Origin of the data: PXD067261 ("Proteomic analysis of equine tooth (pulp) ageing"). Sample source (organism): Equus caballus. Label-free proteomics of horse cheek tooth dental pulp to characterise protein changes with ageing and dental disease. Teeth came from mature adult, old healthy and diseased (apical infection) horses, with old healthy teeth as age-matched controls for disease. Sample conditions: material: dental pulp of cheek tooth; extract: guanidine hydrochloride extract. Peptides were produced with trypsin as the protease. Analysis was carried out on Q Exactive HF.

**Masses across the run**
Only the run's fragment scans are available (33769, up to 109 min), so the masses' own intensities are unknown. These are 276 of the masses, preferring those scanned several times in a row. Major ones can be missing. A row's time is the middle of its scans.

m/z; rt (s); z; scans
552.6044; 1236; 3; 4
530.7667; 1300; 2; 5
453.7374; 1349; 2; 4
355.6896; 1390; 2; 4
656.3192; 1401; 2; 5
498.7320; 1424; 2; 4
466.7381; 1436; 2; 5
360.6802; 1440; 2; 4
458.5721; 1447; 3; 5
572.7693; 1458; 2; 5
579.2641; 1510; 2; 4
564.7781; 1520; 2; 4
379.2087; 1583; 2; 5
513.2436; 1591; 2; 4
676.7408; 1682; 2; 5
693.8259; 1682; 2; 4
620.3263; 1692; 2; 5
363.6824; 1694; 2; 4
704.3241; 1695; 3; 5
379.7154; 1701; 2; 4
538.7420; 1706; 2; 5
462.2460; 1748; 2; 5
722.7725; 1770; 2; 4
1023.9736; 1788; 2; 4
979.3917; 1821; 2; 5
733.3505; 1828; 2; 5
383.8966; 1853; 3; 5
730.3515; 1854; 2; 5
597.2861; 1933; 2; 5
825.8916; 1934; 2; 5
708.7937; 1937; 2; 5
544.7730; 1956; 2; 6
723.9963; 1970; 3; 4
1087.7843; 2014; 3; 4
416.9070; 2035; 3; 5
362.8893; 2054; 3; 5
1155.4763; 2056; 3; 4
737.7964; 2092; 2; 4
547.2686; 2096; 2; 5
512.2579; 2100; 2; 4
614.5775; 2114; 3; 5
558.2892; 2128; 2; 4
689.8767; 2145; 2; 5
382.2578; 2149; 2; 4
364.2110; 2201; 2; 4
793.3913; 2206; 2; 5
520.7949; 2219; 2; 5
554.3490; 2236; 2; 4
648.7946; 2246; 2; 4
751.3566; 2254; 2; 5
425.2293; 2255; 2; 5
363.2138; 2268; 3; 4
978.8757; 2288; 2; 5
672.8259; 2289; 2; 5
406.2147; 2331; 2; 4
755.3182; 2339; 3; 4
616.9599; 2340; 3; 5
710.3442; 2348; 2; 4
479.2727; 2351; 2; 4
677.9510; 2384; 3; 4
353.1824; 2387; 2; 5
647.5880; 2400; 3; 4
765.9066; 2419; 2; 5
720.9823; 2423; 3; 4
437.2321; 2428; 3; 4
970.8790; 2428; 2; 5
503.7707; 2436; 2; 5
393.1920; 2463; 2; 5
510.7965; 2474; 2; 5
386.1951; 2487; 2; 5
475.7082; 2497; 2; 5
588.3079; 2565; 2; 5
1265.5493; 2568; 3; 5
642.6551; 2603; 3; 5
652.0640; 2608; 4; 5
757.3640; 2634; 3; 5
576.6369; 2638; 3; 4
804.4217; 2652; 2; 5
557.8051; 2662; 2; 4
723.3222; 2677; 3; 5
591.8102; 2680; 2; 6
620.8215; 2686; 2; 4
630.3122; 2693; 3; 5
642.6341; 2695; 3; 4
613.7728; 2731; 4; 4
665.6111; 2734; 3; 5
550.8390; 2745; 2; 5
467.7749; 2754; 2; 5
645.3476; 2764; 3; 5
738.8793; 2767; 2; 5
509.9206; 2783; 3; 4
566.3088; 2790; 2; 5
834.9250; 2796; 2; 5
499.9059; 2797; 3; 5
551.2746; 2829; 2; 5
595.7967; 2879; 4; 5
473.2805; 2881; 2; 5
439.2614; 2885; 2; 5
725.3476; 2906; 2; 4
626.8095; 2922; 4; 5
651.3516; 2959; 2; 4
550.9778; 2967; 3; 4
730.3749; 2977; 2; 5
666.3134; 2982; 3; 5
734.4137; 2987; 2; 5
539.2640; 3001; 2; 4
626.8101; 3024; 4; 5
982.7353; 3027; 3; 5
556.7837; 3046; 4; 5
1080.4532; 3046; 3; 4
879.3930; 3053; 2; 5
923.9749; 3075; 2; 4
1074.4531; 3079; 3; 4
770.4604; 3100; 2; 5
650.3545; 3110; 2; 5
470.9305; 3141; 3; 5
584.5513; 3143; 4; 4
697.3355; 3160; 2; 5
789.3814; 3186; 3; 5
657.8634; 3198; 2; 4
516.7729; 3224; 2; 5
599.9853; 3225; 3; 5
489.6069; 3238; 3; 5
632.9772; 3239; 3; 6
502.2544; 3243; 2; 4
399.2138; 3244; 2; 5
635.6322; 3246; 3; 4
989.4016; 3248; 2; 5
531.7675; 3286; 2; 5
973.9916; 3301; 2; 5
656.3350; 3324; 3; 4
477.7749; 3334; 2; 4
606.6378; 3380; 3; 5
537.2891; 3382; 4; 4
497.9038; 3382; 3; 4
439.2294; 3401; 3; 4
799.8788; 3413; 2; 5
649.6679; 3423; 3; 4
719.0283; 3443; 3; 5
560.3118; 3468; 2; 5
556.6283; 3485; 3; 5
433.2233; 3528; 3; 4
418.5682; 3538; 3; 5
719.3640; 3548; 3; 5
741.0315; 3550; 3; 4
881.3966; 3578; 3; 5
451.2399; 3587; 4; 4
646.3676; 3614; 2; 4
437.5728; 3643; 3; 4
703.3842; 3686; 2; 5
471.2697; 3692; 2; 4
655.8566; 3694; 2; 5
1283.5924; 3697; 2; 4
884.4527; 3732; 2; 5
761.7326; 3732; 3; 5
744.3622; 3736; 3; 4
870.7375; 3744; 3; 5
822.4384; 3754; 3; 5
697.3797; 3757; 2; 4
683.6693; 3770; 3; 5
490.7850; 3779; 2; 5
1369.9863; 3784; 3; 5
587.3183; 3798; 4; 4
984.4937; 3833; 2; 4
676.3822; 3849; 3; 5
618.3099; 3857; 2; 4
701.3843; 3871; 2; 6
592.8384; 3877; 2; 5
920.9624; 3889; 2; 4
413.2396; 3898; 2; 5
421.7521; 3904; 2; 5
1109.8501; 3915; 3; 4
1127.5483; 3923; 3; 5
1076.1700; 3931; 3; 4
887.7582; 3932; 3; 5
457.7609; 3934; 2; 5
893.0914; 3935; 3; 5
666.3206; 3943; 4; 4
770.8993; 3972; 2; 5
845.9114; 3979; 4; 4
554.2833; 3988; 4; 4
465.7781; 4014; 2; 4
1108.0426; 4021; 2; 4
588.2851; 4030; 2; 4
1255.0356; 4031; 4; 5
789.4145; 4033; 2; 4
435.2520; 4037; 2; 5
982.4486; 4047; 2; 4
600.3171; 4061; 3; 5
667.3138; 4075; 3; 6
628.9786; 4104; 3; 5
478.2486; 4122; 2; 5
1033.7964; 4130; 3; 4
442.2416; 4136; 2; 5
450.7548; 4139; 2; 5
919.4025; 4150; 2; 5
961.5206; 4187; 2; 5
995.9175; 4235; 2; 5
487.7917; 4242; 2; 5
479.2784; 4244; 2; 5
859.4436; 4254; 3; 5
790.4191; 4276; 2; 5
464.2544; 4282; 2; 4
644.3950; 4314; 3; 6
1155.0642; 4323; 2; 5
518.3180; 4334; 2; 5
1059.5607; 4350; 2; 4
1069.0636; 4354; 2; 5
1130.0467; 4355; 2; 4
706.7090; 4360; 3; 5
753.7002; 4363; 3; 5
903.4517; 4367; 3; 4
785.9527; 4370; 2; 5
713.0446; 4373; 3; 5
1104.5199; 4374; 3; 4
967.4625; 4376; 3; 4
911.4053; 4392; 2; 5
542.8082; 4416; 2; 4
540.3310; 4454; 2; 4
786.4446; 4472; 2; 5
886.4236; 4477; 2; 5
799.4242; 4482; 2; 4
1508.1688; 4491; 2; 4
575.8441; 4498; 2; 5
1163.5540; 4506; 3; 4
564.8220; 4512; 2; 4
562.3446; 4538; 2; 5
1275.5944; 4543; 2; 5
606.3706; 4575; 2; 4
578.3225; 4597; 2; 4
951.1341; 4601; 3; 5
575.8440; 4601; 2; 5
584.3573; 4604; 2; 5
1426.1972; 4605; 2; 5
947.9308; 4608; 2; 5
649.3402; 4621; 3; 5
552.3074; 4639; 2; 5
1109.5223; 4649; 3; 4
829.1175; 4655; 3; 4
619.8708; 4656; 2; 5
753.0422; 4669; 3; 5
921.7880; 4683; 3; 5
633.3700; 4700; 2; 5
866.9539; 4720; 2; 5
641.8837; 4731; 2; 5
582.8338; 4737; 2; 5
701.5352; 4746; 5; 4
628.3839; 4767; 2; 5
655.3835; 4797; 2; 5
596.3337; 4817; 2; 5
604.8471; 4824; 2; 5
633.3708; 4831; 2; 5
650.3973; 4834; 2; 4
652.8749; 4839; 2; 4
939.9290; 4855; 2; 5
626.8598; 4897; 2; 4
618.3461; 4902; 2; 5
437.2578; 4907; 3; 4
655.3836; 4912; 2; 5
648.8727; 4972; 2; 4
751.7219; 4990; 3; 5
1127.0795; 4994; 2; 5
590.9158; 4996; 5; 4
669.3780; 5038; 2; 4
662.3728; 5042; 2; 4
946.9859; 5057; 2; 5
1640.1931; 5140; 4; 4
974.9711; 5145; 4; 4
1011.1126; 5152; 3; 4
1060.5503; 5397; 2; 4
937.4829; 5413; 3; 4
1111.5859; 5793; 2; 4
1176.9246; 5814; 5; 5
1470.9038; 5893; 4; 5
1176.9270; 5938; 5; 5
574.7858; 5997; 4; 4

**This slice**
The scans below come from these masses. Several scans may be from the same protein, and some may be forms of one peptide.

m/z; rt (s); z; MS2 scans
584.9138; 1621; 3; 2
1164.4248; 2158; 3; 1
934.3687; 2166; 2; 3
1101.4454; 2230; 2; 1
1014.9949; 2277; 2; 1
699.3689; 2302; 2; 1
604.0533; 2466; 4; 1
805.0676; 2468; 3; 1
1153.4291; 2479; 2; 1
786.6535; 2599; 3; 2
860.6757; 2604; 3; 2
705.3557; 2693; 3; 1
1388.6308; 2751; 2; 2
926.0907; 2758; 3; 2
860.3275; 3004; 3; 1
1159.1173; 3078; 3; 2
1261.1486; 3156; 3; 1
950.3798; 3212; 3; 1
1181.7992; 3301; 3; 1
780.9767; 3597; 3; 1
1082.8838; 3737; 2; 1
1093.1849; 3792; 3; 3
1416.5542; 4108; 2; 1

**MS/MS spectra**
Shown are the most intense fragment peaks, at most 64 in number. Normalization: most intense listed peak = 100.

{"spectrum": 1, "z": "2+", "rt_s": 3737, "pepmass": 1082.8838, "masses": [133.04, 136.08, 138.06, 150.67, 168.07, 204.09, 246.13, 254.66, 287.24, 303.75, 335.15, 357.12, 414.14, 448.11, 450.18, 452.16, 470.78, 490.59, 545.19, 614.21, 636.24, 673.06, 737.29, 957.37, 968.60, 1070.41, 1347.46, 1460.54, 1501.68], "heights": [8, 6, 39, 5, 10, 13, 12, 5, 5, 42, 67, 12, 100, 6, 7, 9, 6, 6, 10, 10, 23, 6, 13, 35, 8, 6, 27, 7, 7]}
Interpretation: C[+57.0215]VN[-17.0265]GMC[+57.0215]IC[+57.0215]DDGYTGEDC[+57.0215]R 75%
From: Tenascin (TNC, A0A3Q2HD92), if the peptide is right
Marked peaks: 133.04 [a1], 136.08 [immonium Y], 335.15 [y2], 357.12 [b3], 414.14 [b4], 448.11 [internal C[+57.0215]DDG], 450.18 [y3], 545.19 [b5], 636.24 [y5], 737.29 [y6], 957.37 [y8], 1347.46 [y11], 1460.54 [y12]

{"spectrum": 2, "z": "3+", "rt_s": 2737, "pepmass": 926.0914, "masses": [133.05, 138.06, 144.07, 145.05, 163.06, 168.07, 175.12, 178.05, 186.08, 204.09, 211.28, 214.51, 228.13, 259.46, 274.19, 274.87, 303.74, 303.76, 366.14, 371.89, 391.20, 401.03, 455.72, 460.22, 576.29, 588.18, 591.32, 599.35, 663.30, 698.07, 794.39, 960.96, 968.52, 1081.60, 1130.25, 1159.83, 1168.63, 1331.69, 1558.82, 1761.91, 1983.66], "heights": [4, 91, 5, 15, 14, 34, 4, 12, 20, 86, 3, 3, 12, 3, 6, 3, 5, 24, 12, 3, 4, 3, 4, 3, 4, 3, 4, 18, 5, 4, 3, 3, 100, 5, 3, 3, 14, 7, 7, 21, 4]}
Interpretation: LN[+1216.4229]YSLPSGQPVEVR as its M+1 isotope 90%
From: Tenascin (TNC, A0A3Q2HD92)
Marked peaks: 138.06 [oxonium HexNAc fragment], 144.07 [oxonium HexNAc fragment], 168.07 [oxonium HexNAc-2H2O], 175.12 [y1], 186.08 [oxonium HexNAc-H2O], 204.09 [oxonium HexNAc], 228.13 [b2], 274.19 [y2], 366.14 [oxonium HexHexNAc], 391.20 [b3], 460.22 [b4-H2O], 591.32 [b5], 599.35 [y5], 968.52 [y9], 1081.60 [y10], 1168.63 [y11], 1331.69 [y12], 1558.82 [Y0], 1761.91 [Y1]

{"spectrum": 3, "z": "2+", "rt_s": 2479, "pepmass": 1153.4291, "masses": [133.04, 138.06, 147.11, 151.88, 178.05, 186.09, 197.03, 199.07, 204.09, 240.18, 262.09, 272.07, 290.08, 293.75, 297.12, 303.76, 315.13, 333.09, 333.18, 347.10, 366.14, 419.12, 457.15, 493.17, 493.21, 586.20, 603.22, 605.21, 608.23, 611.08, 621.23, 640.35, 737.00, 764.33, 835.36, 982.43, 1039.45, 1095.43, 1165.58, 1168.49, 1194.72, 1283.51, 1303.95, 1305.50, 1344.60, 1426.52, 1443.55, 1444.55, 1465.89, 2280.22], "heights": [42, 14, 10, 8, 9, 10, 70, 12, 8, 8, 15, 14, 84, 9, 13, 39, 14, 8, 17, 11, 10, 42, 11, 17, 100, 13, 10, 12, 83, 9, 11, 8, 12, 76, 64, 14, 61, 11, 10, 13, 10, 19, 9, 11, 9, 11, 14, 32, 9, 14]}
Interpretation: C[+57.0215]EEGQC[+57.0215]VC[+57.0215]DEGFAGVDC[+57.0215]GEK 99%
From: Tenascin (TNC, A0A3Q2HD92)
Marked peaks: 133.04 [a1], 147.11 [y1], 186.09 [internal GQ], 262.09 [a2], 272.07 [b2-H2O], 290.08 [b2], 297.12 [internal EGQ-H2O], 315.13 [internal EGQ], 333.09 [internal DC[+57.0215]G], 333.18 [y3], 347.10 [internal C[+57.0215]GE], 419.12 [b3], 493.21 [y4], 586.20 [b5-H2O], 608.23 [y5], 764.33 [y7], 835.36 [y8], 982.43 [y9], 1039.45 [y10], 1168.49 [y11], 1283.51 [y12], 1426.52 [y13-NH3], 1443.55 [y13]

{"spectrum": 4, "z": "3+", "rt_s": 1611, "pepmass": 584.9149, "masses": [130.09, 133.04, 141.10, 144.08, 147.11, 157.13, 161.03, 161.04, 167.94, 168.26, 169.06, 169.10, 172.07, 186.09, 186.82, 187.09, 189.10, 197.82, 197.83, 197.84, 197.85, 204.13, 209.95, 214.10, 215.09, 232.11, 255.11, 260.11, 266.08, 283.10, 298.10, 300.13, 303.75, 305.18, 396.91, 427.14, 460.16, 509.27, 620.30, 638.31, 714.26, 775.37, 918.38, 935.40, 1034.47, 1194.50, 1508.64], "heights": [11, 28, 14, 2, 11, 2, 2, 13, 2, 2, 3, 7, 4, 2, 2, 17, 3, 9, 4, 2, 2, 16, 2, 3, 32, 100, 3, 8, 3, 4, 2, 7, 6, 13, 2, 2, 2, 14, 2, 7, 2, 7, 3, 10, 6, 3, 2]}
Interpretation: C[+57.0215]VNGQC[+57.0215]VC[+57.0215]HEGFTGK 99%
From: Tenascin (TNC, A0A3Q2HD92)
Marked peaks: 130.09 [y1-NH3], 133.04 [a1], 144.08 [internal NG-CO], 147.11 [y1], 172.07 [internal NG], 186.09 [internal GQ], 204.13 [y2], 232.11 [a2], 260.11 [b2], 298.10 [internal C[+57.0215]H], 300.13 [internal NGQ], 305.18 [y3], 427.14 [internal C[+57.0215]HE], 460.16 [internal NGQC[+57.0215]], 509.27 [y5], 620.30 [y6-H2O], 638.31 [y6], 775.37 [y7], 918.38 [y8-NH3], 935.40 [y8], 1034.47 [y9], 1194.50 [y10]

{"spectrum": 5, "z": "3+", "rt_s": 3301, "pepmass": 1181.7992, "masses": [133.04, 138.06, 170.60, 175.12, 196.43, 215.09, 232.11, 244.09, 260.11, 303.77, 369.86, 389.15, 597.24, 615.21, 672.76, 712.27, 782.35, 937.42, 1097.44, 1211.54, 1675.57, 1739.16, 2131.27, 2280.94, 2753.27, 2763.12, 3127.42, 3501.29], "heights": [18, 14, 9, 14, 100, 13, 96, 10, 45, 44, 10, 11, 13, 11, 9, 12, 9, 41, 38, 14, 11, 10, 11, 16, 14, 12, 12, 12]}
Interpretation: C[+57.0215]VENEC[+57.0215]VC[+57.0215]DAGFTGEDC[+57.0215]SELIC[+57.0215]PKDC[+57.0215]FDR as its M+1 isotope 85%
From: Tenascin (TNC, A0A3Q2HD92)
Marked peaks: 133.04 [a1], 175.12 [y1], 232.11 [a2], 244.09 [internal EN], 260.11 [b2], 389.15 [b3], 597.24 [y4], 615.21 [b5-NH3], 712.27 [y5], 937.42 [y7], 1097.44 [y8]

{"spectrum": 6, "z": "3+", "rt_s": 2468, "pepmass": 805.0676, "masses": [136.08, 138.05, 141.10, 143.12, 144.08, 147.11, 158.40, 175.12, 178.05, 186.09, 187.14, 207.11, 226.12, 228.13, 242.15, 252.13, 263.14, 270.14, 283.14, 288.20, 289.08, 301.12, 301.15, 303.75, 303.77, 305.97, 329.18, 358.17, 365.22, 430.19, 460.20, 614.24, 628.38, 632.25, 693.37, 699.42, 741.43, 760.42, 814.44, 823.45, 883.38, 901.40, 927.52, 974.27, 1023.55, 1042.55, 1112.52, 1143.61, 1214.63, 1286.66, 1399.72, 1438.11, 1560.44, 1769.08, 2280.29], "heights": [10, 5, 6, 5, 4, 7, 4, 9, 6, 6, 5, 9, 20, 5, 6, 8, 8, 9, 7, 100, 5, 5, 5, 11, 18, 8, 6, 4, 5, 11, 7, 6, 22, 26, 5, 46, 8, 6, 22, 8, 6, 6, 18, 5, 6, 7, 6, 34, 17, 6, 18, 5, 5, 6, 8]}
Interpretation: GDKESDPATINAATDLDAPKDLR 99%
From: Tenascin (TNC, A0A3Q2HD92)
Marked peaks: 175.12 [y1], 186.09 [internal NA], 228.13 [internal IN], 252.13 [internal PAT-H2O], 270.14 [internal PAT], 283.14 [b3-H2O], 288.20 [y2], 301.15 [b3], 329.18 [internal TIN], 358.17 [internal NAAT], 430.19 [b4], 460.20 [internal DKES], 614.24 [b6-H2O], 628.38 [y5], 632.25 [b6], 699.42 [y6], 814.44 [y7], 883.38 [b9-H2O], 901.40 [b9], 927.52 [y8], 1042.55 [y9], 1143.61 [y10], 1214.63 [y11], 1399.72 [y13]

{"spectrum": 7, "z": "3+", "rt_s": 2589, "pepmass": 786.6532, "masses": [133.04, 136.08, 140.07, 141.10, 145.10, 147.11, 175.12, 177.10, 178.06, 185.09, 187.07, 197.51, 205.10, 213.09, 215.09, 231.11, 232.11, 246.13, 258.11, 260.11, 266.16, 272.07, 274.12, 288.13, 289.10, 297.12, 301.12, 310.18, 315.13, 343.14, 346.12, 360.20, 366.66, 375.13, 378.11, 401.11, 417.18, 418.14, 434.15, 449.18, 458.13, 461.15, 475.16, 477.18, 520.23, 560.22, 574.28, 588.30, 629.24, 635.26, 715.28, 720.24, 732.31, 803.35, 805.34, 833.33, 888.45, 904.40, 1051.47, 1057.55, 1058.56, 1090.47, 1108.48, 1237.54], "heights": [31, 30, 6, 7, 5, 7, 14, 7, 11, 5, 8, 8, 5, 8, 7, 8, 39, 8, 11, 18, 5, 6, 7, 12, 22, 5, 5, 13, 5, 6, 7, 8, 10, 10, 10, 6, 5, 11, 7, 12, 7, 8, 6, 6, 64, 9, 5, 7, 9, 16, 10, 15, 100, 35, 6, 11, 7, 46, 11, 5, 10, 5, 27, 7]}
Interpretation: C[+57.0215]VDGQC[+57.0215]IC[+57.0215]QEGFTAPDC[+57.0215]GQR 99%
From: Tenascin (TNC, A0A3Q2HD92)
Marked peaks: 133.04 [a1], 175.12 [y1], 177.10 [internal GF-CO], 185.09 [internal PD-CO], 187.07 [internal EG], 205.10 [internal GF], 213.09 [internal PD], 232.11 [a2], 246.13 [internal C[+57.0215]I-CO], 258.11 [internal QE], 260.11 [b2], 274.12 [internal C[+57.0215]I], 289.10 [internal QC[+57.0215]], 297.12 [internal QEG-H2O], 301.12 [internal DGQ], 315.13 [internal QEG], 346.12 [internal GQC[+57.0215]], 360.20 [y3], 366.66 [y6 2+], 375.13 [b3], 418.14 [internal C[+57.0215]QE], 434.15 [internal C[+57.0215]IC[+57.0215]], 461.15 [internal DGQC[+57.0215]], 475.16 [internal C[+57.0215]QEG], 520.23 [y4], 560.22 [b5], 635.26 [y5], 715.28 [y6-NH3], 720.24 [b6], 732.31 [y6], 803.35 [y7], 833.33 [b7], 904.40 [y8], 1051.47 [y9], 1090.47 [y10-H2O], 1108.48 [y10]

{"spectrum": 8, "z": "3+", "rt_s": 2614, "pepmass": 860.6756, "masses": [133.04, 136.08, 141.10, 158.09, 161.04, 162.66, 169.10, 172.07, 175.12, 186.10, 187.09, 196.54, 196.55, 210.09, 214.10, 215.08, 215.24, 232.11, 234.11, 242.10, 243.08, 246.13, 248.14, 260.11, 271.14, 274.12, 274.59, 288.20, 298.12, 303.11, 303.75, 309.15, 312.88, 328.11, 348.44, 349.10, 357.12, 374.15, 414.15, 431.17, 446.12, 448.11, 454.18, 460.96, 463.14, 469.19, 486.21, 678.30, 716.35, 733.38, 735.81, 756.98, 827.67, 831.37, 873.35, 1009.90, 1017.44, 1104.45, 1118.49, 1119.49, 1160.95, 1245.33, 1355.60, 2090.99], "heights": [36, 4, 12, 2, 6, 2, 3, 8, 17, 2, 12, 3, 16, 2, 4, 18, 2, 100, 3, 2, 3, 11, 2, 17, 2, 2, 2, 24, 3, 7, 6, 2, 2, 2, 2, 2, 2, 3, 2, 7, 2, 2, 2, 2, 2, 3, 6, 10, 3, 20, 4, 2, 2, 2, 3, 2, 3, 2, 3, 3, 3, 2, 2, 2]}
Interpretation: C[+57.0215]VNGMC[+57.0215]IC[+57.0215]DDGYTGEDC[+57.0215]RELR 99%
From: Tenascin (TNC, A0A3Q2HD92)
Marked peaks: 133.04 [a1], 136.08 [immonium Y], 158.09 [y1-NH3], 172.07 [internal NG], 175.12 [y1], 232.11 [a2], 242.10 [b2-H2O], 246.13 [internal C[+57.0215]I-CO], 260.11 [b2], 271.14 [internal VNG], 274.12 [internal C[+57.0215]I], 288.20 [y2], 303.11 [internal NGM], 349.10 [internal GMC[+57.0215]], 357.12 [b3-NH3], 374.15 [b3], 414.15 [b4-NH3], 431.17 [b4], 448.11 [internal C[+57.0215]DDG], 463.14 [internal NGMC[+57.0215]], 678.30 [y11 2+], 716.35 [y5-NH3], 733.38 [y5], 735.81 [y12 2+], 831.37 [y6-NH3], 873.35 [y14 2+], 1009.90 [y16 2+], 1017.44 [y8-NH3], 1118.49 [y9-NH3], 1119.49 [y9-NH3 M+1], 1160.95 [y19 2+], 1355.60 [y11]

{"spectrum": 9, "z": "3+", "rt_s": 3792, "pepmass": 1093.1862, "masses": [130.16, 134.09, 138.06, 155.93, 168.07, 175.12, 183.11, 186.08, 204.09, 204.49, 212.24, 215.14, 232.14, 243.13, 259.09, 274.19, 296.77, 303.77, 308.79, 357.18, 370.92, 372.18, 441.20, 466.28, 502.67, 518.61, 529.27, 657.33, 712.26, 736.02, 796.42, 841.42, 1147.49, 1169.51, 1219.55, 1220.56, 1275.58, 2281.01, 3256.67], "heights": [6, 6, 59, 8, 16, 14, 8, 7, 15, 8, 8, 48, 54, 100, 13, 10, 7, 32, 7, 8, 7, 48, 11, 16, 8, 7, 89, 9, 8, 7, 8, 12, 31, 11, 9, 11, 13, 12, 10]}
Interpretation: LEELENLVSSLREQC[+57.0215]TTGAGC[+57.0215]C[+57.0215]LQPAEGR 90%
From: Tenascin (TNC, A0A3Q2HD92)
Marked peaks: 175.12 [y1], 215.14 [a2], 232.14 [y2], 243.13 [b2], 259.09 [internal EE], 357.18 [internal LEN], 372.18 [b3], 529.27 [y5], 657.33 [y6], 841.42 [b7], 1147.49 [y10], 1169.51 [y21 2+], 1275.58 [y12]

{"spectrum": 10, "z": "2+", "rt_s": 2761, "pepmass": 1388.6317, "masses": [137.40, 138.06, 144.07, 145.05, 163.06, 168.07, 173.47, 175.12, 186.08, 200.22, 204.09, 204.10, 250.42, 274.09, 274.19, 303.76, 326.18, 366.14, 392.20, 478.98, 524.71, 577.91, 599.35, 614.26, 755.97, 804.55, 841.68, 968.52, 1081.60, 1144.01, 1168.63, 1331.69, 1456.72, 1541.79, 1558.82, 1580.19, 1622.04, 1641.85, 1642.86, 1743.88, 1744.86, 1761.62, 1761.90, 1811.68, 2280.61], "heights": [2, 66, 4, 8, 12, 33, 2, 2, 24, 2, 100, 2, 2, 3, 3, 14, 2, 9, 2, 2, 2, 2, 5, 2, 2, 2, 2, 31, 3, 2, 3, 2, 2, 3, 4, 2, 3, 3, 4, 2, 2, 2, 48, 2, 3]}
Interpretation: LN[+1216.4229]YSLPSGQPVEVR as its M+1 isotope 90%
From: Tenascin (TNC, A0A3Q2HD92)
Marked peaks: 138.06 [oxonium HexNAc fragment], 144.07 [oxonium HexNAc fragment], 168.07 [oxonium HexNAc-2H2O], 175.12 [y1], 186.08 [oxonium HexNAc-H2O], 204.09 [oxonium HexNAc], 274.19 [y2], 366.14 [oxonium HexHexNAc], 599.35 [y5], 968.52 [y9], 1081.60 [y10], 1168.63 [y11], 1331.69 [y12], 1558.82 [Y0], 1761.90 [Y1]

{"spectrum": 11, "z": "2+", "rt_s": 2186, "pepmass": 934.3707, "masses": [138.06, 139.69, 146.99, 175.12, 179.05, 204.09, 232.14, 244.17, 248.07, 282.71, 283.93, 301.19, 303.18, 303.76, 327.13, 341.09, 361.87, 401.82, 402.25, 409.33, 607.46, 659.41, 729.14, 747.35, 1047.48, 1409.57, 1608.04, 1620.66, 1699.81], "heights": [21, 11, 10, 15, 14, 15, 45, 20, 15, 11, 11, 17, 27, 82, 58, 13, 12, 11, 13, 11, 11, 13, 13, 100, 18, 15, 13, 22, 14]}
Interpretation: SC[+57.0215]PNDC[+57.0215]SNWGQC[+57.0215]VAGR 99%
From: Tenascin (TNC, A0A3Q2HD92)
Marked peaks: 175.12 [y1], 232.14 [y2], 248.07 [b2], 303.18 [y3], 327.13 [internal PND], 402.25 [y4], 747.35 [y7], 1047.48 [y9], 1409.57 [y12], 1620.66 [y14]

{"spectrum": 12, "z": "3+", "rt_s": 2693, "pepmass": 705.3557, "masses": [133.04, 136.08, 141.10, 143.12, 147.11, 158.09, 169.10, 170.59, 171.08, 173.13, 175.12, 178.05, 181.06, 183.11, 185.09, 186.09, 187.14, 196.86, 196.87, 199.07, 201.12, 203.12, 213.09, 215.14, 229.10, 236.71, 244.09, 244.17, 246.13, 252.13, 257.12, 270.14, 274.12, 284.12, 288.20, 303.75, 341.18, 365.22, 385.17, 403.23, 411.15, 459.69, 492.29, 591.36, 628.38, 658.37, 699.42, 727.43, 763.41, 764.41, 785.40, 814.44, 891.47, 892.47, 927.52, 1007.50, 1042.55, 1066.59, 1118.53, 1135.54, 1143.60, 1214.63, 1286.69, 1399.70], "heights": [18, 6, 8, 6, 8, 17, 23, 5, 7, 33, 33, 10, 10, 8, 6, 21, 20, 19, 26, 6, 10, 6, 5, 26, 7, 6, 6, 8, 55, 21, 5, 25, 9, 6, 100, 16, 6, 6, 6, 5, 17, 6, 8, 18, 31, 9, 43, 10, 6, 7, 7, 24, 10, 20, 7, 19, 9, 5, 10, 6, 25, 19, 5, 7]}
Interpretation: ESDPATINAATDLDAPKDLR as its M+1 isotope 99%
From: Tenascin (TNC, A0A3Q2HD92)
Marked peaks: 158.09 [y1-NH3], 175.12 [y1], 199.07 [b2-H2O], 252.13 [internal PAT-H2O], 257.12 [internal NAA], 270.14 [internal PAT], 284.12 [internal DPA], 288.20 [y2], 341.18 [internal PKD], 385.17 [internal DPAT], 403.23 [y3], 411.15 [b4-H2O], 628.38 [y5], 699.42 [y6], 814.44 [y7], 891.47 [y17 2+], 927.52 [y8], 1042.55 [y9], 1143.60 [y10], 1214.63 [y11], 1399.70 [y13]

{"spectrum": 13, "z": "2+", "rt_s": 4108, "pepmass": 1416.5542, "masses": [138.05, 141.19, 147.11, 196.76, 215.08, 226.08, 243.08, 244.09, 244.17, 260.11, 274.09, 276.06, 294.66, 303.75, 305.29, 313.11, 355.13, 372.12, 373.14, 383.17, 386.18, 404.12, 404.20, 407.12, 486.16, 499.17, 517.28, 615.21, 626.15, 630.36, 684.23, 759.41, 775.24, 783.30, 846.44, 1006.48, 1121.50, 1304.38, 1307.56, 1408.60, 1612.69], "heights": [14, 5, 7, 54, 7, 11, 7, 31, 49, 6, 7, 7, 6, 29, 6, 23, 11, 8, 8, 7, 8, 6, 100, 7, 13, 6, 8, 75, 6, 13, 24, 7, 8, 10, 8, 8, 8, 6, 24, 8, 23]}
Interpretation: C[+39.9949]VENEC[+57.0215]VC[+57.0215]DAGFTGEDC[+57.0215]SELIC[+57.0215]PK 75%
From: Tenascin (TNC, A0A3Q2HD92), if the peptide is right
Marked peaks: 147.11 [y1], 215.08 [a2], 226.08 [internal EN-H2O], 243.08 [b2], 244.09 [internal EN], 244.17 [y2], 260.11 [internal C[+57.0215]V], 276.06 [internal C[+57.0215]D], 355.13 [internal ENE-H2O], 372.12 [b3], 373.14 [internal ENE], 386.18 [y3-H2O], 404.12 [internal NEC[+57.0215]], 404.20 [y3], 486.16 [b4], 517.28 [y4], 615.21 [b5], 630.36 [y5], 759.41 [y6], 775.24 [b6], 846.44 [y7], 1006.48 [y8], 1121.50 [y9], 1307.56 [y11], 1408.60 [y12], 1612.69 [y14]

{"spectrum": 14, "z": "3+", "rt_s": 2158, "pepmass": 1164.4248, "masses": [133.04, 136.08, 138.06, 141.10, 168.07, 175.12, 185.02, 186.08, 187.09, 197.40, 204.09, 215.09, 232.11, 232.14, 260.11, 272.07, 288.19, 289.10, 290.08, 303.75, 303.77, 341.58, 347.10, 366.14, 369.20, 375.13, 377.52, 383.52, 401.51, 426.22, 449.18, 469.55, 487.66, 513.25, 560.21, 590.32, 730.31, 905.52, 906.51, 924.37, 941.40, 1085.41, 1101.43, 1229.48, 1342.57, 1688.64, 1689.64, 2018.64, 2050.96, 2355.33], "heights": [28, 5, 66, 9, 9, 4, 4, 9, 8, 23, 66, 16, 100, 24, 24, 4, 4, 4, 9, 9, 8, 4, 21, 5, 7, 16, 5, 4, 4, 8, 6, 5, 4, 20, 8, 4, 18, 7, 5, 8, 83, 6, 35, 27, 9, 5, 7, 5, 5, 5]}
Interpretation: C[+57.0215]VDGQC[+57.0215]EC[+57.0215]DDGYTGADC[+57.0215]GELQC[+57.0215]PNGC[+57.0215]SGHGR 90%
From: Tenascin (TNC, A0A3Q2HD92)
Marked peaks: 133.04 [a1], 136.08 [immonium Y], 175.12 [y1], 232.11 [a2], 232.14 [y2], 260.11 [b2], 272.07 [internal C[+57.0215]E-H2O], 289.10 [internal QC[+57.0215]], 290.08 [internal C[+57.0215]E], 347.10 [internal ADC[+57.0215]], 369.20 [y3], 375.13 [b3], 426.22 [y4], 513.25 [y5], 560.21 [b5], 730.31 [y7], 924.37 [y9-NH3], 941.40 [y9], 1101.43 [y10], 1229.48 [y11], 1342.57 [y12]

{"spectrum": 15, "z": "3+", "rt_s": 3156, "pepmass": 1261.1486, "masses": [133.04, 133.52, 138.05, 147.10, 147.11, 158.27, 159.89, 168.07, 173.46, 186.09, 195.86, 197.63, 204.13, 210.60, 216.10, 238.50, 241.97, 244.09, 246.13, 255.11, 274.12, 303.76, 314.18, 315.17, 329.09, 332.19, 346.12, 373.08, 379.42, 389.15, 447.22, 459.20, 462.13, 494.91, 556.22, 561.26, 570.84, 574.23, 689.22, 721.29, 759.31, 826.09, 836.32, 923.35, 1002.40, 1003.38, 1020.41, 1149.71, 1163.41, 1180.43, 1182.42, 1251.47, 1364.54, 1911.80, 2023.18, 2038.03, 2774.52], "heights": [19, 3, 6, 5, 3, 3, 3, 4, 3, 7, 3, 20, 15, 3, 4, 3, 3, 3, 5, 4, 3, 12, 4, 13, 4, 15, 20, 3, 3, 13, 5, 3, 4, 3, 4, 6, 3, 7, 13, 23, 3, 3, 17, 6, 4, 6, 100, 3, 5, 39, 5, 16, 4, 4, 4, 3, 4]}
Interpretation: GQC[+57.0215]LDGQC[+57.0215]LC[+57.0215]DEGFTGEDC[+57.0215]SQLAC[+57.0215]PSDC[+57.0215]NDQGK 99%
From: Tenascin (TNC, A0A3Q2HD92)
Marked peaks: 133.04 [immonium C(cam)], 147.11 [y1], 186.09 [b2], 204.13 [y2], 216.10 [internal SQ], 244.09 [internal DQ], 246.13 [internal C[+57.0215]L-CO], 274.12 [internal C[+57.0215]L], 314.18 [y3-H2O], 315.17 [y3-NH3], 329.09 [b3-NH3], 332.19 [y3], 346.12 [b3], 389.15 [internal C[+57.0215]LD], 447.22 [y4], 459.20 [b4], 462.13 [internal C[+57.0215]DEG], 556.22 [b5-H2O], 561.26 [y5], 574.23 [b5], 689.22 [internal PSDC[+57.0215]ND], 721.29 [y6], 759.31 [b7], 836.32 [y7], 923.35 [y8], 1002.40 [y9-H2O], 1003.38 [y9-NH3], 1020.41 [y9], 1163.41 [y10-NH3], 1180.43 [y10], 1251.47 [y11], 1364.54 [y12]

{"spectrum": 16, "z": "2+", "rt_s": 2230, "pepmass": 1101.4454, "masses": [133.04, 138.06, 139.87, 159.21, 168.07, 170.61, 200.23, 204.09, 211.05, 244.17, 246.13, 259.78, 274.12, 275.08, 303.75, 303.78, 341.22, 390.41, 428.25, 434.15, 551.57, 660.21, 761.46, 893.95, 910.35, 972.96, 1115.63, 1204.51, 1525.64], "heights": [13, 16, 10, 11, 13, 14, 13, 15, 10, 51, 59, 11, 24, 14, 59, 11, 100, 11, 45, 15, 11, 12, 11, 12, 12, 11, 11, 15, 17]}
Interpretation: C[+57.0215]IC[+57.0215]NEGYTGEDC[+57.0215]SEVSPPK 90%
From: Tenascin (TNC, A0A3Q2HD92)
Marked peaks: 133.04 [a1], 244.17 [y2], 246.13 [a2], 274.12 [b2], 275.08 [internal C[+57.0215]N], 341.22 [y3], 428.25 [y4], 434.15 [b3], 660.21 [b5-NH3], 1204.51 [y11], 1525.64 [y14]

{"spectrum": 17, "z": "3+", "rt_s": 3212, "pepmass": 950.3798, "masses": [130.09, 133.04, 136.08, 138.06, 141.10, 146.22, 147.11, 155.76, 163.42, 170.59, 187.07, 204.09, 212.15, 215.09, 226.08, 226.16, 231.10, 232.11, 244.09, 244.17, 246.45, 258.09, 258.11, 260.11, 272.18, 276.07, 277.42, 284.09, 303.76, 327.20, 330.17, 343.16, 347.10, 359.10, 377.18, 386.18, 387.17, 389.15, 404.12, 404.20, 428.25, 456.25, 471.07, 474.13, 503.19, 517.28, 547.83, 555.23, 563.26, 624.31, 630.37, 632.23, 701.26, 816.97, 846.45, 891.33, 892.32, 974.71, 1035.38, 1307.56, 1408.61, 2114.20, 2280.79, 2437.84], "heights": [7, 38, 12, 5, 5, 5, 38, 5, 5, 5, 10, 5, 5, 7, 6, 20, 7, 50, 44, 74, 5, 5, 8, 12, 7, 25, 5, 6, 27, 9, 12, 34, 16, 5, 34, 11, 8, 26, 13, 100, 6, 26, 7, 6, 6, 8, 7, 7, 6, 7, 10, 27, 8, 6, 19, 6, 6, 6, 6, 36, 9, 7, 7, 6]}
Interpretation: C[+57.0215]VENEC[+57.0215]VC[+57.0215]DAGFTGEDC[+57.0215]SELIC[+57.0215]PK 99%
From: Tenascin (TNC, A0A3Q2HD92)
Marked peaks: 130.09 [y1-NH3], 133.04 [a1], 147.11 [y1], 187.07 [internal DA], 226.08 [internal EN-H2O], 226.16 [y2-H2O], 232.11 [a2], 244.09 [internal EN], 244.17 [y2], 258.09 [internal C[+57.0215]P], 260.11 [b2], 276.07 [internal C[+57.0215]D], 330.17 [internal SEL], 343.16 [internal VEN], 347.10 [internal C[+57.0215]DA], 377.18 [internal AGFT], 386.18 [y3-H2O], 387.17 [y3-NH3], 389.15 [b3], 404.12 [internal NEC[+57.0215]], 404.20 [y3], 503.19 [b4], 517.28 [y4], 630.37 [y5], 632.23 [b5], 846.45 [y7], 891.33 [b7], 1307.56 [y11], 1408.61 [y12]

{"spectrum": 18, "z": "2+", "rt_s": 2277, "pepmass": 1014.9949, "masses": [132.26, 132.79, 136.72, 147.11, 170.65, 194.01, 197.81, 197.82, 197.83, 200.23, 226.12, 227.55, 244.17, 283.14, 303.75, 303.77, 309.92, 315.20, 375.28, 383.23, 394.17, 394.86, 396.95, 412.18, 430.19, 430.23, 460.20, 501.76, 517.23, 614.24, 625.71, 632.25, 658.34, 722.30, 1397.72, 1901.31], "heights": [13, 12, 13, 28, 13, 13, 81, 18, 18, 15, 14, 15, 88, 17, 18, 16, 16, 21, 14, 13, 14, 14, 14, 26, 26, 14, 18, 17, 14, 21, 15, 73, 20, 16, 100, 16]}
Against scan 6, this peptide measures about 384.21 Da lighter. Shared peaks include that scan's b4 and b6. Moved by the same mass: scan 6's y5 to 244.17 (y2 here), y6 to 315.20 (y3 here), y7 to 430.23 (y4 here), y9 to 658.34 (y6 here).
Interpretation: GDKESDPATINAATDLDAPK 90%
From: Tenascin (TNC, A0A3Q2HD92)
Marked peaks: 147.11 [y1], 244.17 [y2], 283.14 [b3-H2O], 315.20 [y3], 383.23 [internal PATI], 412.18 [b4-H2O], 430.19 [b4], 430.23 [y4], 460.20 [internal DKES], 517.23 [b5], 614.24 [b6-H2O], 632.25 [b6], 658.34 [y6], 1397.72 [y14]

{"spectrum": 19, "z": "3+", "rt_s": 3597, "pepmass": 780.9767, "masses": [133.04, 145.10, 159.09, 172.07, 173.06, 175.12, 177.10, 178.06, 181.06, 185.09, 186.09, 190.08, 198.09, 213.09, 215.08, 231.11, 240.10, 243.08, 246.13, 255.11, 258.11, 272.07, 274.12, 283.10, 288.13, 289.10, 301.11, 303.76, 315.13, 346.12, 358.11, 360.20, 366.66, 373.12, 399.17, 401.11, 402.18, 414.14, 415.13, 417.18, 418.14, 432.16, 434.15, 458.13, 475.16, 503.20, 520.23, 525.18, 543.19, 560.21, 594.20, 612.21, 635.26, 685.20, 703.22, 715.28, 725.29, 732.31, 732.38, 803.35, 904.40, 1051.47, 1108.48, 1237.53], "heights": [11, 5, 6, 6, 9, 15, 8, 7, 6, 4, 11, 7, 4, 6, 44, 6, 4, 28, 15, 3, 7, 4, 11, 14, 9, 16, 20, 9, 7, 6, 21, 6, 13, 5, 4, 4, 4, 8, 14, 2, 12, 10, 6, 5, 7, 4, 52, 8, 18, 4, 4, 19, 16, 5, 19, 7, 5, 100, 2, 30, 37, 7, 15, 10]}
Against scan 7, this peptide measures about 17.03 Da lighter. The peaks in common include that scan's y4, y5, y6, y6 2+, y7, y8, y9 and y10. Shifted by that mass: scan 7's b2 to 243.08, b3 to 358.11, b5 to 543.19, b6 to 703.22.
Interpretation: C[+39.9949]VDGQC[+57.0215]IC[+57.0215]QEGFTAPDC[+57.0215]GQR 75%
From: Tenascin (TNC, A0A3Q2HD92), if the peptide is right
Marked peaks: 133.04 [immonium C(cam)], 173.06 [internal DG], 175.12 [y1], 185.09 [internal PD-CO], 186.09 [internal GQ], 213.09 [internal PD], 215.08 [a2], 240.10 [internal QE-H2O], 243.08 [b2], 246.13 [internal C[+57.0215]I-CO], 258.11 [internal QE], 274.12 [internal C[+57.0215]I], 289.10 [internal QC[+57.0215]], 301.11 [internal DGQ], 315.13 [internal QEG], 346.12 [internal GQC[+57.0215]], 358.11 [b3], 360.20 [y3], 366.66 [y6 2+], 373.12 [internal PDC[+57.0215]], 402.18 [y7 2+], 415.13 [b4], 418.14 [internal C[+57.0215]QE], 434.15 [internal C[+57.0215]IC[+57.0215]], 475.16 [internal C[+57.0215]QEG], 503.20 [y4-NH3], 520.23 [y4], 525.18 [b5-H2O], 543.19 [b5], 635.26 [y5], 685.20 [b6-H2O], 703.22 [b6], 715.28 [y6-NH3], 732.31 [y6], 803.35 [y7], 904.40 [y8], 1051.47 [y9], 1108.48 [y10], 1237.53 [y11]

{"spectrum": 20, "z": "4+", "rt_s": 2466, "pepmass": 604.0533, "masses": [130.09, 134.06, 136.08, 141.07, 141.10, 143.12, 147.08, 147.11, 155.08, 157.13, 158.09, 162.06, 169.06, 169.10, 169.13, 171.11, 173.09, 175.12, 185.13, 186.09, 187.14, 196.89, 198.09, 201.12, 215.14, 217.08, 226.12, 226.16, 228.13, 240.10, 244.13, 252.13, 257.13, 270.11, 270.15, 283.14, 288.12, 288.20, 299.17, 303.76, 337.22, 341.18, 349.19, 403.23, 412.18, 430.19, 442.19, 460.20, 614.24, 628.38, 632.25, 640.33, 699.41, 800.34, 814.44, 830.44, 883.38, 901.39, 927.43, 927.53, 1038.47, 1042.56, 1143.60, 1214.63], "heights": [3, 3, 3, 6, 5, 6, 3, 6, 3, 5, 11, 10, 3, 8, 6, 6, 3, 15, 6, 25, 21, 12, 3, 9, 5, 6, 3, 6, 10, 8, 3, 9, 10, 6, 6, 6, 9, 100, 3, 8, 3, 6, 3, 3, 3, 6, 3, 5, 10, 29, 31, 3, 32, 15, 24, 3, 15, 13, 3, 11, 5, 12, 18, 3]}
The same neutral mass as scan 6, at another charge and at about the same time. The peaks in common include scan 6's y2, y5, y6, y7, y8, y9, y10 and y11.
Interpretation: GDKESDPATINAATDLDAPKDLR 99%
From: Tenascin (TNC, A0A3Q2HD92)
Marked peaks: 141.10 [internal PA-CO], 155.08 [internal AT-H2O], 158.09 [y1-NH3], 169.10 [internal PA], 173.09 [internal AT], 175.12 [y1], 186.09 [internal NA], 187.14 [internal TI-CO], 215.14 [internal TI], 217.08 [internal ES], 226.16 [internal PK], 228.13 [internal IN], 244.13 [internal DK], 252.13 [internal PAT-H2O], 257.13 [internal NAA], 270.11 [internal ATD-H2O], 270.15 [internal PAT], 283.14 [b3-H2O], 288.12 [internal ATD], 288.20 [y2], 299.17 [internal INA], 341.18 [internal PKD], 403.23 [y3], 412.18 [b4-H2O], 430.19 [b4], 442.19 [b9-H2O 2+], 460.20 [internal DKES], 614.24 [b6-H2O], 628.38 [y5], 632.25 [b6], 699.41 [y6], 800.34 [b8], 814.44 [y7], 883.38 [b9-H2O], 901.39 [b9], 927.53 [y8], 1042.56 [y9], 1143.60 [y10], 1214.63 [y11]

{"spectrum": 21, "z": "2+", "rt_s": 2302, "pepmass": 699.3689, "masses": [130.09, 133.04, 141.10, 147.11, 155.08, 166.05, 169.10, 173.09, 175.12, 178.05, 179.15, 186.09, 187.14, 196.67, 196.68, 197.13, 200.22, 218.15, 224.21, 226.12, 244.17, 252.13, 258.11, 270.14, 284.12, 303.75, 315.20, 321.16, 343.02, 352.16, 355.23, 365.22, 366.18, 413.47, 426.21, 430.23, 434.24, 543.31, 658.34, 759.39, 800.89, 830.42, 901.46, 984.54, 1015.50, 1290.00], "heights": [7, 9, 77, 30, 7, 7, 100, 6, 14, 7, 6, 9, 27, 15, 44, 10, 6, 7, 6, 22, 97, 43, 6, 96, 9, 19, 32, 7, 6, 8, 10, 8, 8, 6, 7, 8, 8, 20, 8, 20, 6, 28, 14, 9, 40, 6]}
Compared with scan 18, this peptide measures about 631.25 Da lighter. The peaks in common include scan 18's y1, y2, y3, y4 and y6.
Interpretation: PATINAATDLDAPK 99%
From: Tenascin (TNC, A0A3Q2HD92)
Marked peaks: 130.09 [y1-NH3], 141.10 [a2], 147.11 [y1], 155.08 [internal AT-H2O], 169.10 [b2], 173.09 [internal AT], 186.09 [internal NA], 244.17 [y2], 252.13 [b3-H2O], 270.14 [b3], 284.12 [internal DAP], 315.20 [y3], 365.22 [b4-H2O], 430.23 [y4], 543.31 [y5], 658.34 [y6], 759.39 [y7], 830.42 [y8], 901.46 [y9], 1015.50 [y10]

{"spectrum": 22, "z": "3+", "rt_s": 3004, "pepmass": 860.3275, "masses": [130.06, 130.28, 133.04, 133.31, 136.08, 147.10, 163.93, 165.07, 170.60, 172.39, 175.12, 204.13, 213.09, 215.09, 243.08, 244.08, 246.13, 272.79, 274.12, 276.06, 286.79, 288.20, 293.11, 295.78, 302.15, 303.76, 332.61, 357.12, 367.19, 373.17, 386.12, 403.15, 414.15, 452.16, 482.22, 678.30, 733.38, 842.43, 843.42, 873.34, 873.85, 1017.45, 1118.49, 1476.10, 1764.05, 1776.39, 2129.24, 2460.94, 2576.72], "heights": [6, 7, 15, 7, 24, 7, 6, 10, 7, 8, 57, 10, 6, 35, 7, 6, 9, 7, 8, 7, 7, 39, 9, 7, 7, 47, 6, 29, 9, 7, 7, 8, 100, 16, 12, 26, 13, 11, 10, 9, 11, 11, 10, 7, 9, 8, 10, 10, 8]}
Interpretation: C[+39.9949]VNGM[+15.9949]C[+57.0215]IC[+57.0215]DDGYTGEDC[+57.0215]RELR 40%
From: Tenascin (TNC, A0A3Q2HD92), if the peptide is right
Marked peaks: 133.04 [immonium C(cam)], 136.08 [immonium Y], 175.12 [y1], 215.09 [a2], 243.08 [b2], 246.13 [internal C[+57.0215]I-CO], 274.12 [internal C[+57.0215]I], 276.06 [internal C[+57.0215]D], 288.20 [y2], 357.12 [b3], 367.19 [y5 2+], 403.15 [internal TGED], 414.15 [b4], 678.30 [y11 2+], 733.38 [y5], 873.34 [y14 2+], 873.85 [y14 2+ M+1], 1017.45 [y8-NH3], 1118.49 [y9-NH3]

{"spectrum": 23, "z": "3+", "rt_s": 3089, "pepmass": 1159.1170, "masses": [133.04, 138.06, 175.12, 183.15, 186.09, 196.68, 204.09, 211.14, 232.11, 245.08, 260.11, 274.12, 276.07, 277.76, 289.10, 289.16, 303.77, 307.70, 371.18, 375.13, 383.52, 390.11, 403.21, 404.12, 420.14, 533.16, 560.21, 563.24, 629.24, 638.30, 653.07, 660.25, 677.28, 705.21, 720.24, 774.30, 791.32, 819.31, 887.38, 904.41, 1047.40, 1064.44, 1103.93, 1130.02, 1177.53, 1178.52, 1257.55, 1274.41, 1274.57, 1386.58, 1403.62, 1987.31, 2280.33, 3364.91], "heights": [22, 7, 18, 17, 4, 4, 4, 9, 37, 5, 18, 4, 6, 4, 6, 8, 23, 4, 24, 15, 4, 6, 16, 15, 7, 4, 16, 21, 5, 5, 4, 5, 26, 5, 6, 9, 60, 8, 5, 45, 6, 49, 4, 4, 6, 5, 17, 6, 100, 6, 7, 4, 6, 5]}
Interpretation: C[+57.0215]VDGQC[+57.0215]VC[+57.0215]QDGFAGEDC[+57.0215]NEPLC[+57.0215]LNNC[+57.0215]NNR 99%
From: Tenascin (TNC, A0A3Q2HD92)
Marked peaks: 133.04 [a1], 175.12 [y1], 183.15 [internal PL-CO], 186.09 [internal GQ], 211.14 [internal PL], 232.11 [a2], 245.08 [internal ED], 260.11 [b2], 274.12 [internal LC[+57.0215]], 276.07 [internal DC[+57.0215]], 289.10 [internal QC[+57.0215]], 289.16 [y2], 371.18 [internal PLC[+57.0215]], 375.13 [b3], 390.11 [internal DC[+57.0215]N], 403.21 [y3], 404.12 [internal C[+57.0215]QD], 420.14 [internal C[+57.0215]VC[+57.0215]], 560.21 [b5], 563.24 [y4], 660.25 [y5-NH3], 677.28 [y5], 720.24 [b6], 774.30 [y6-NH3], 791.32 [y6], 819.31 [b7], 887.38 [y7-NH3], 904.41 [y7], 1047.40 [y8-NH3], 1064.44 [y8], 1177.53 [y9], 1257.55 [y10-NH3], 1274.57 [y10], 1386.58 [y11-NH3], 1403.62 [y11]

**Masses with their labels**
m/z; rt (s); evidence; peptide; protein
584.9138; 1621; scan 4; C[+57.0215]VNGQC[+57.0215]VC[+57.0215]HEGFTGK; TNC
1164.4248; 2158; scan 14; C[+57.0215]VDGQC[+57.0215]EC[+57.0215]DDGYTGADC[+57.0215]GELQC[+57.0215]PNGC[+57.0215]SGHGR; TNC
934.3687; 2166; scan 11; SC[+57.0215]PNDC[+57.0215]SNWGQC[+57.0215]VAGR; TNC
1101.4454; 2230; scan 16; C[+57.0215]IC[+57.0215]NEGYTGEDC[+57.0215]SEVSPPK; TNC
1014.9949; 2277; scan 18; GDKESDPATINAATDLDAPK; TNC
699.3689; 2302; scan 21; PATINAATDLDAPK; TNC
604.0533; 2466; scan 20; GDKESDPATINAATDLDAPKDLR; TNC
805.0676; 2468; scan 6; GDKESDPATINAATDLDAPKDLR; TNC
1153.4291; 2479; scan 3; C[+57.0215]EEGQC[+57.0215]VC[+57.0215]DEGFAGVDC[+57.0215]GEK; TNC
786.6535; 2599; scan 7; C[+57.0215]VDGQC[+57.0215]IC[+57.0215]QEGFTAPDC[+57.0215]GQR; TNC
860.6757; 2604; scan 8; C[+57.0215]VNGMC[+57.0215]IC[+57.0215]DDGYTGEDC[+57.0215]RELR; TNC
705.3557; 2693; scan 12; ESDPATINAATDLDAPKDLR as its M+1 isotope; TNC
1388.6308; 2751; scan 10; LN[+1216.4229]YSLPSGQPVEVR as its M+1 isotope; TNC
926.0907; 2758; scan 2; LN[+1216.4229]YSLPSGQPVEVR as its M+1 isotope; TNC
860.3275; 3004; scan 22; C[+39.9949]VNGM[+15.9949]C[+57.0215]IC[+57.0215]DDGYTGEDC[+57.0215]RELR (only a guess); TNC, if the peptide is right
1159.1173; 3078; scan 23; C[+57.0215]VDGQC[+57.0215]VC[+57.0215]QDGFAGEDC[+57.0215]NEPLC[+57.0215]LNNC[+57.0215]NNR; TNC
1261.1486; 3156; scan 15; GQC[+57.0215]LDGQC[+57.0215]LC[+57.0215]DEGFTGEDC[+57.0215]SQLAC[+57.0215]PSDC[+57.0215]NDQGK; TNC
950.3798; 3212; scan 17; C[+57.0215]VENEC[+57.0215]VC[+57.0215]DAGFTGEDC[+57.0215]SELIC[+57.0215]PK; TNC
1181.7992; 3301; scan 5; C[+57.0215]VENEC[+57.0215]VC[+57.0215]DAGFTGEDC[+57.0215]SELIC[+57.0215]PKDC[+57.0215]FDR as its M+1 isotope; TNC
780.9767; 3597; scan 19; C[+39.9949]VDGQC[+57.0215]IC[+57.0215]QEGFTAPDC[+57.0215]GQR (uncertain); TNC, if the peptide is right
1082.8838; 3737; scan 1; C[+57.0215]VN[-17.0265]GMC[+57.0215]IC[+57.0215]DDGYTGEDC[+57.0215]R (uncertain); TNC, if the peptide is right
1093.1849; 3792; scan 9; LEELENLVSSLREQC[+57.0215]TTGAGC[+57.0215]C[+57.0215]LQPAEGR; TNC
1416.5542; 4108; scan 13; C[+39.9949]VENEC[+57.0215]VC[+57.0215]DAGFTGEDC[+57.0215]SELIC[+57.0215]PK (uncertain); TNC, if the peptide is right

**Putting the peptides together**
- Scans 2, 3, 4, 5, 6, 7, 8, 9, 10, 11, 12, 14, 15, 16, 17, 18, 20, 21 and 23: 17 peptides of Tenascin (TNC, A0A3Q2HD92). These scans cover residues 126-154, 198-230, 263-291, 294-322, 356-375, 387-417, 480-500, 542-556, 573-627, 970-992 and 1017-1030 of its 2384 residues. Scans 1, 13, 19 and 22 may belong here too.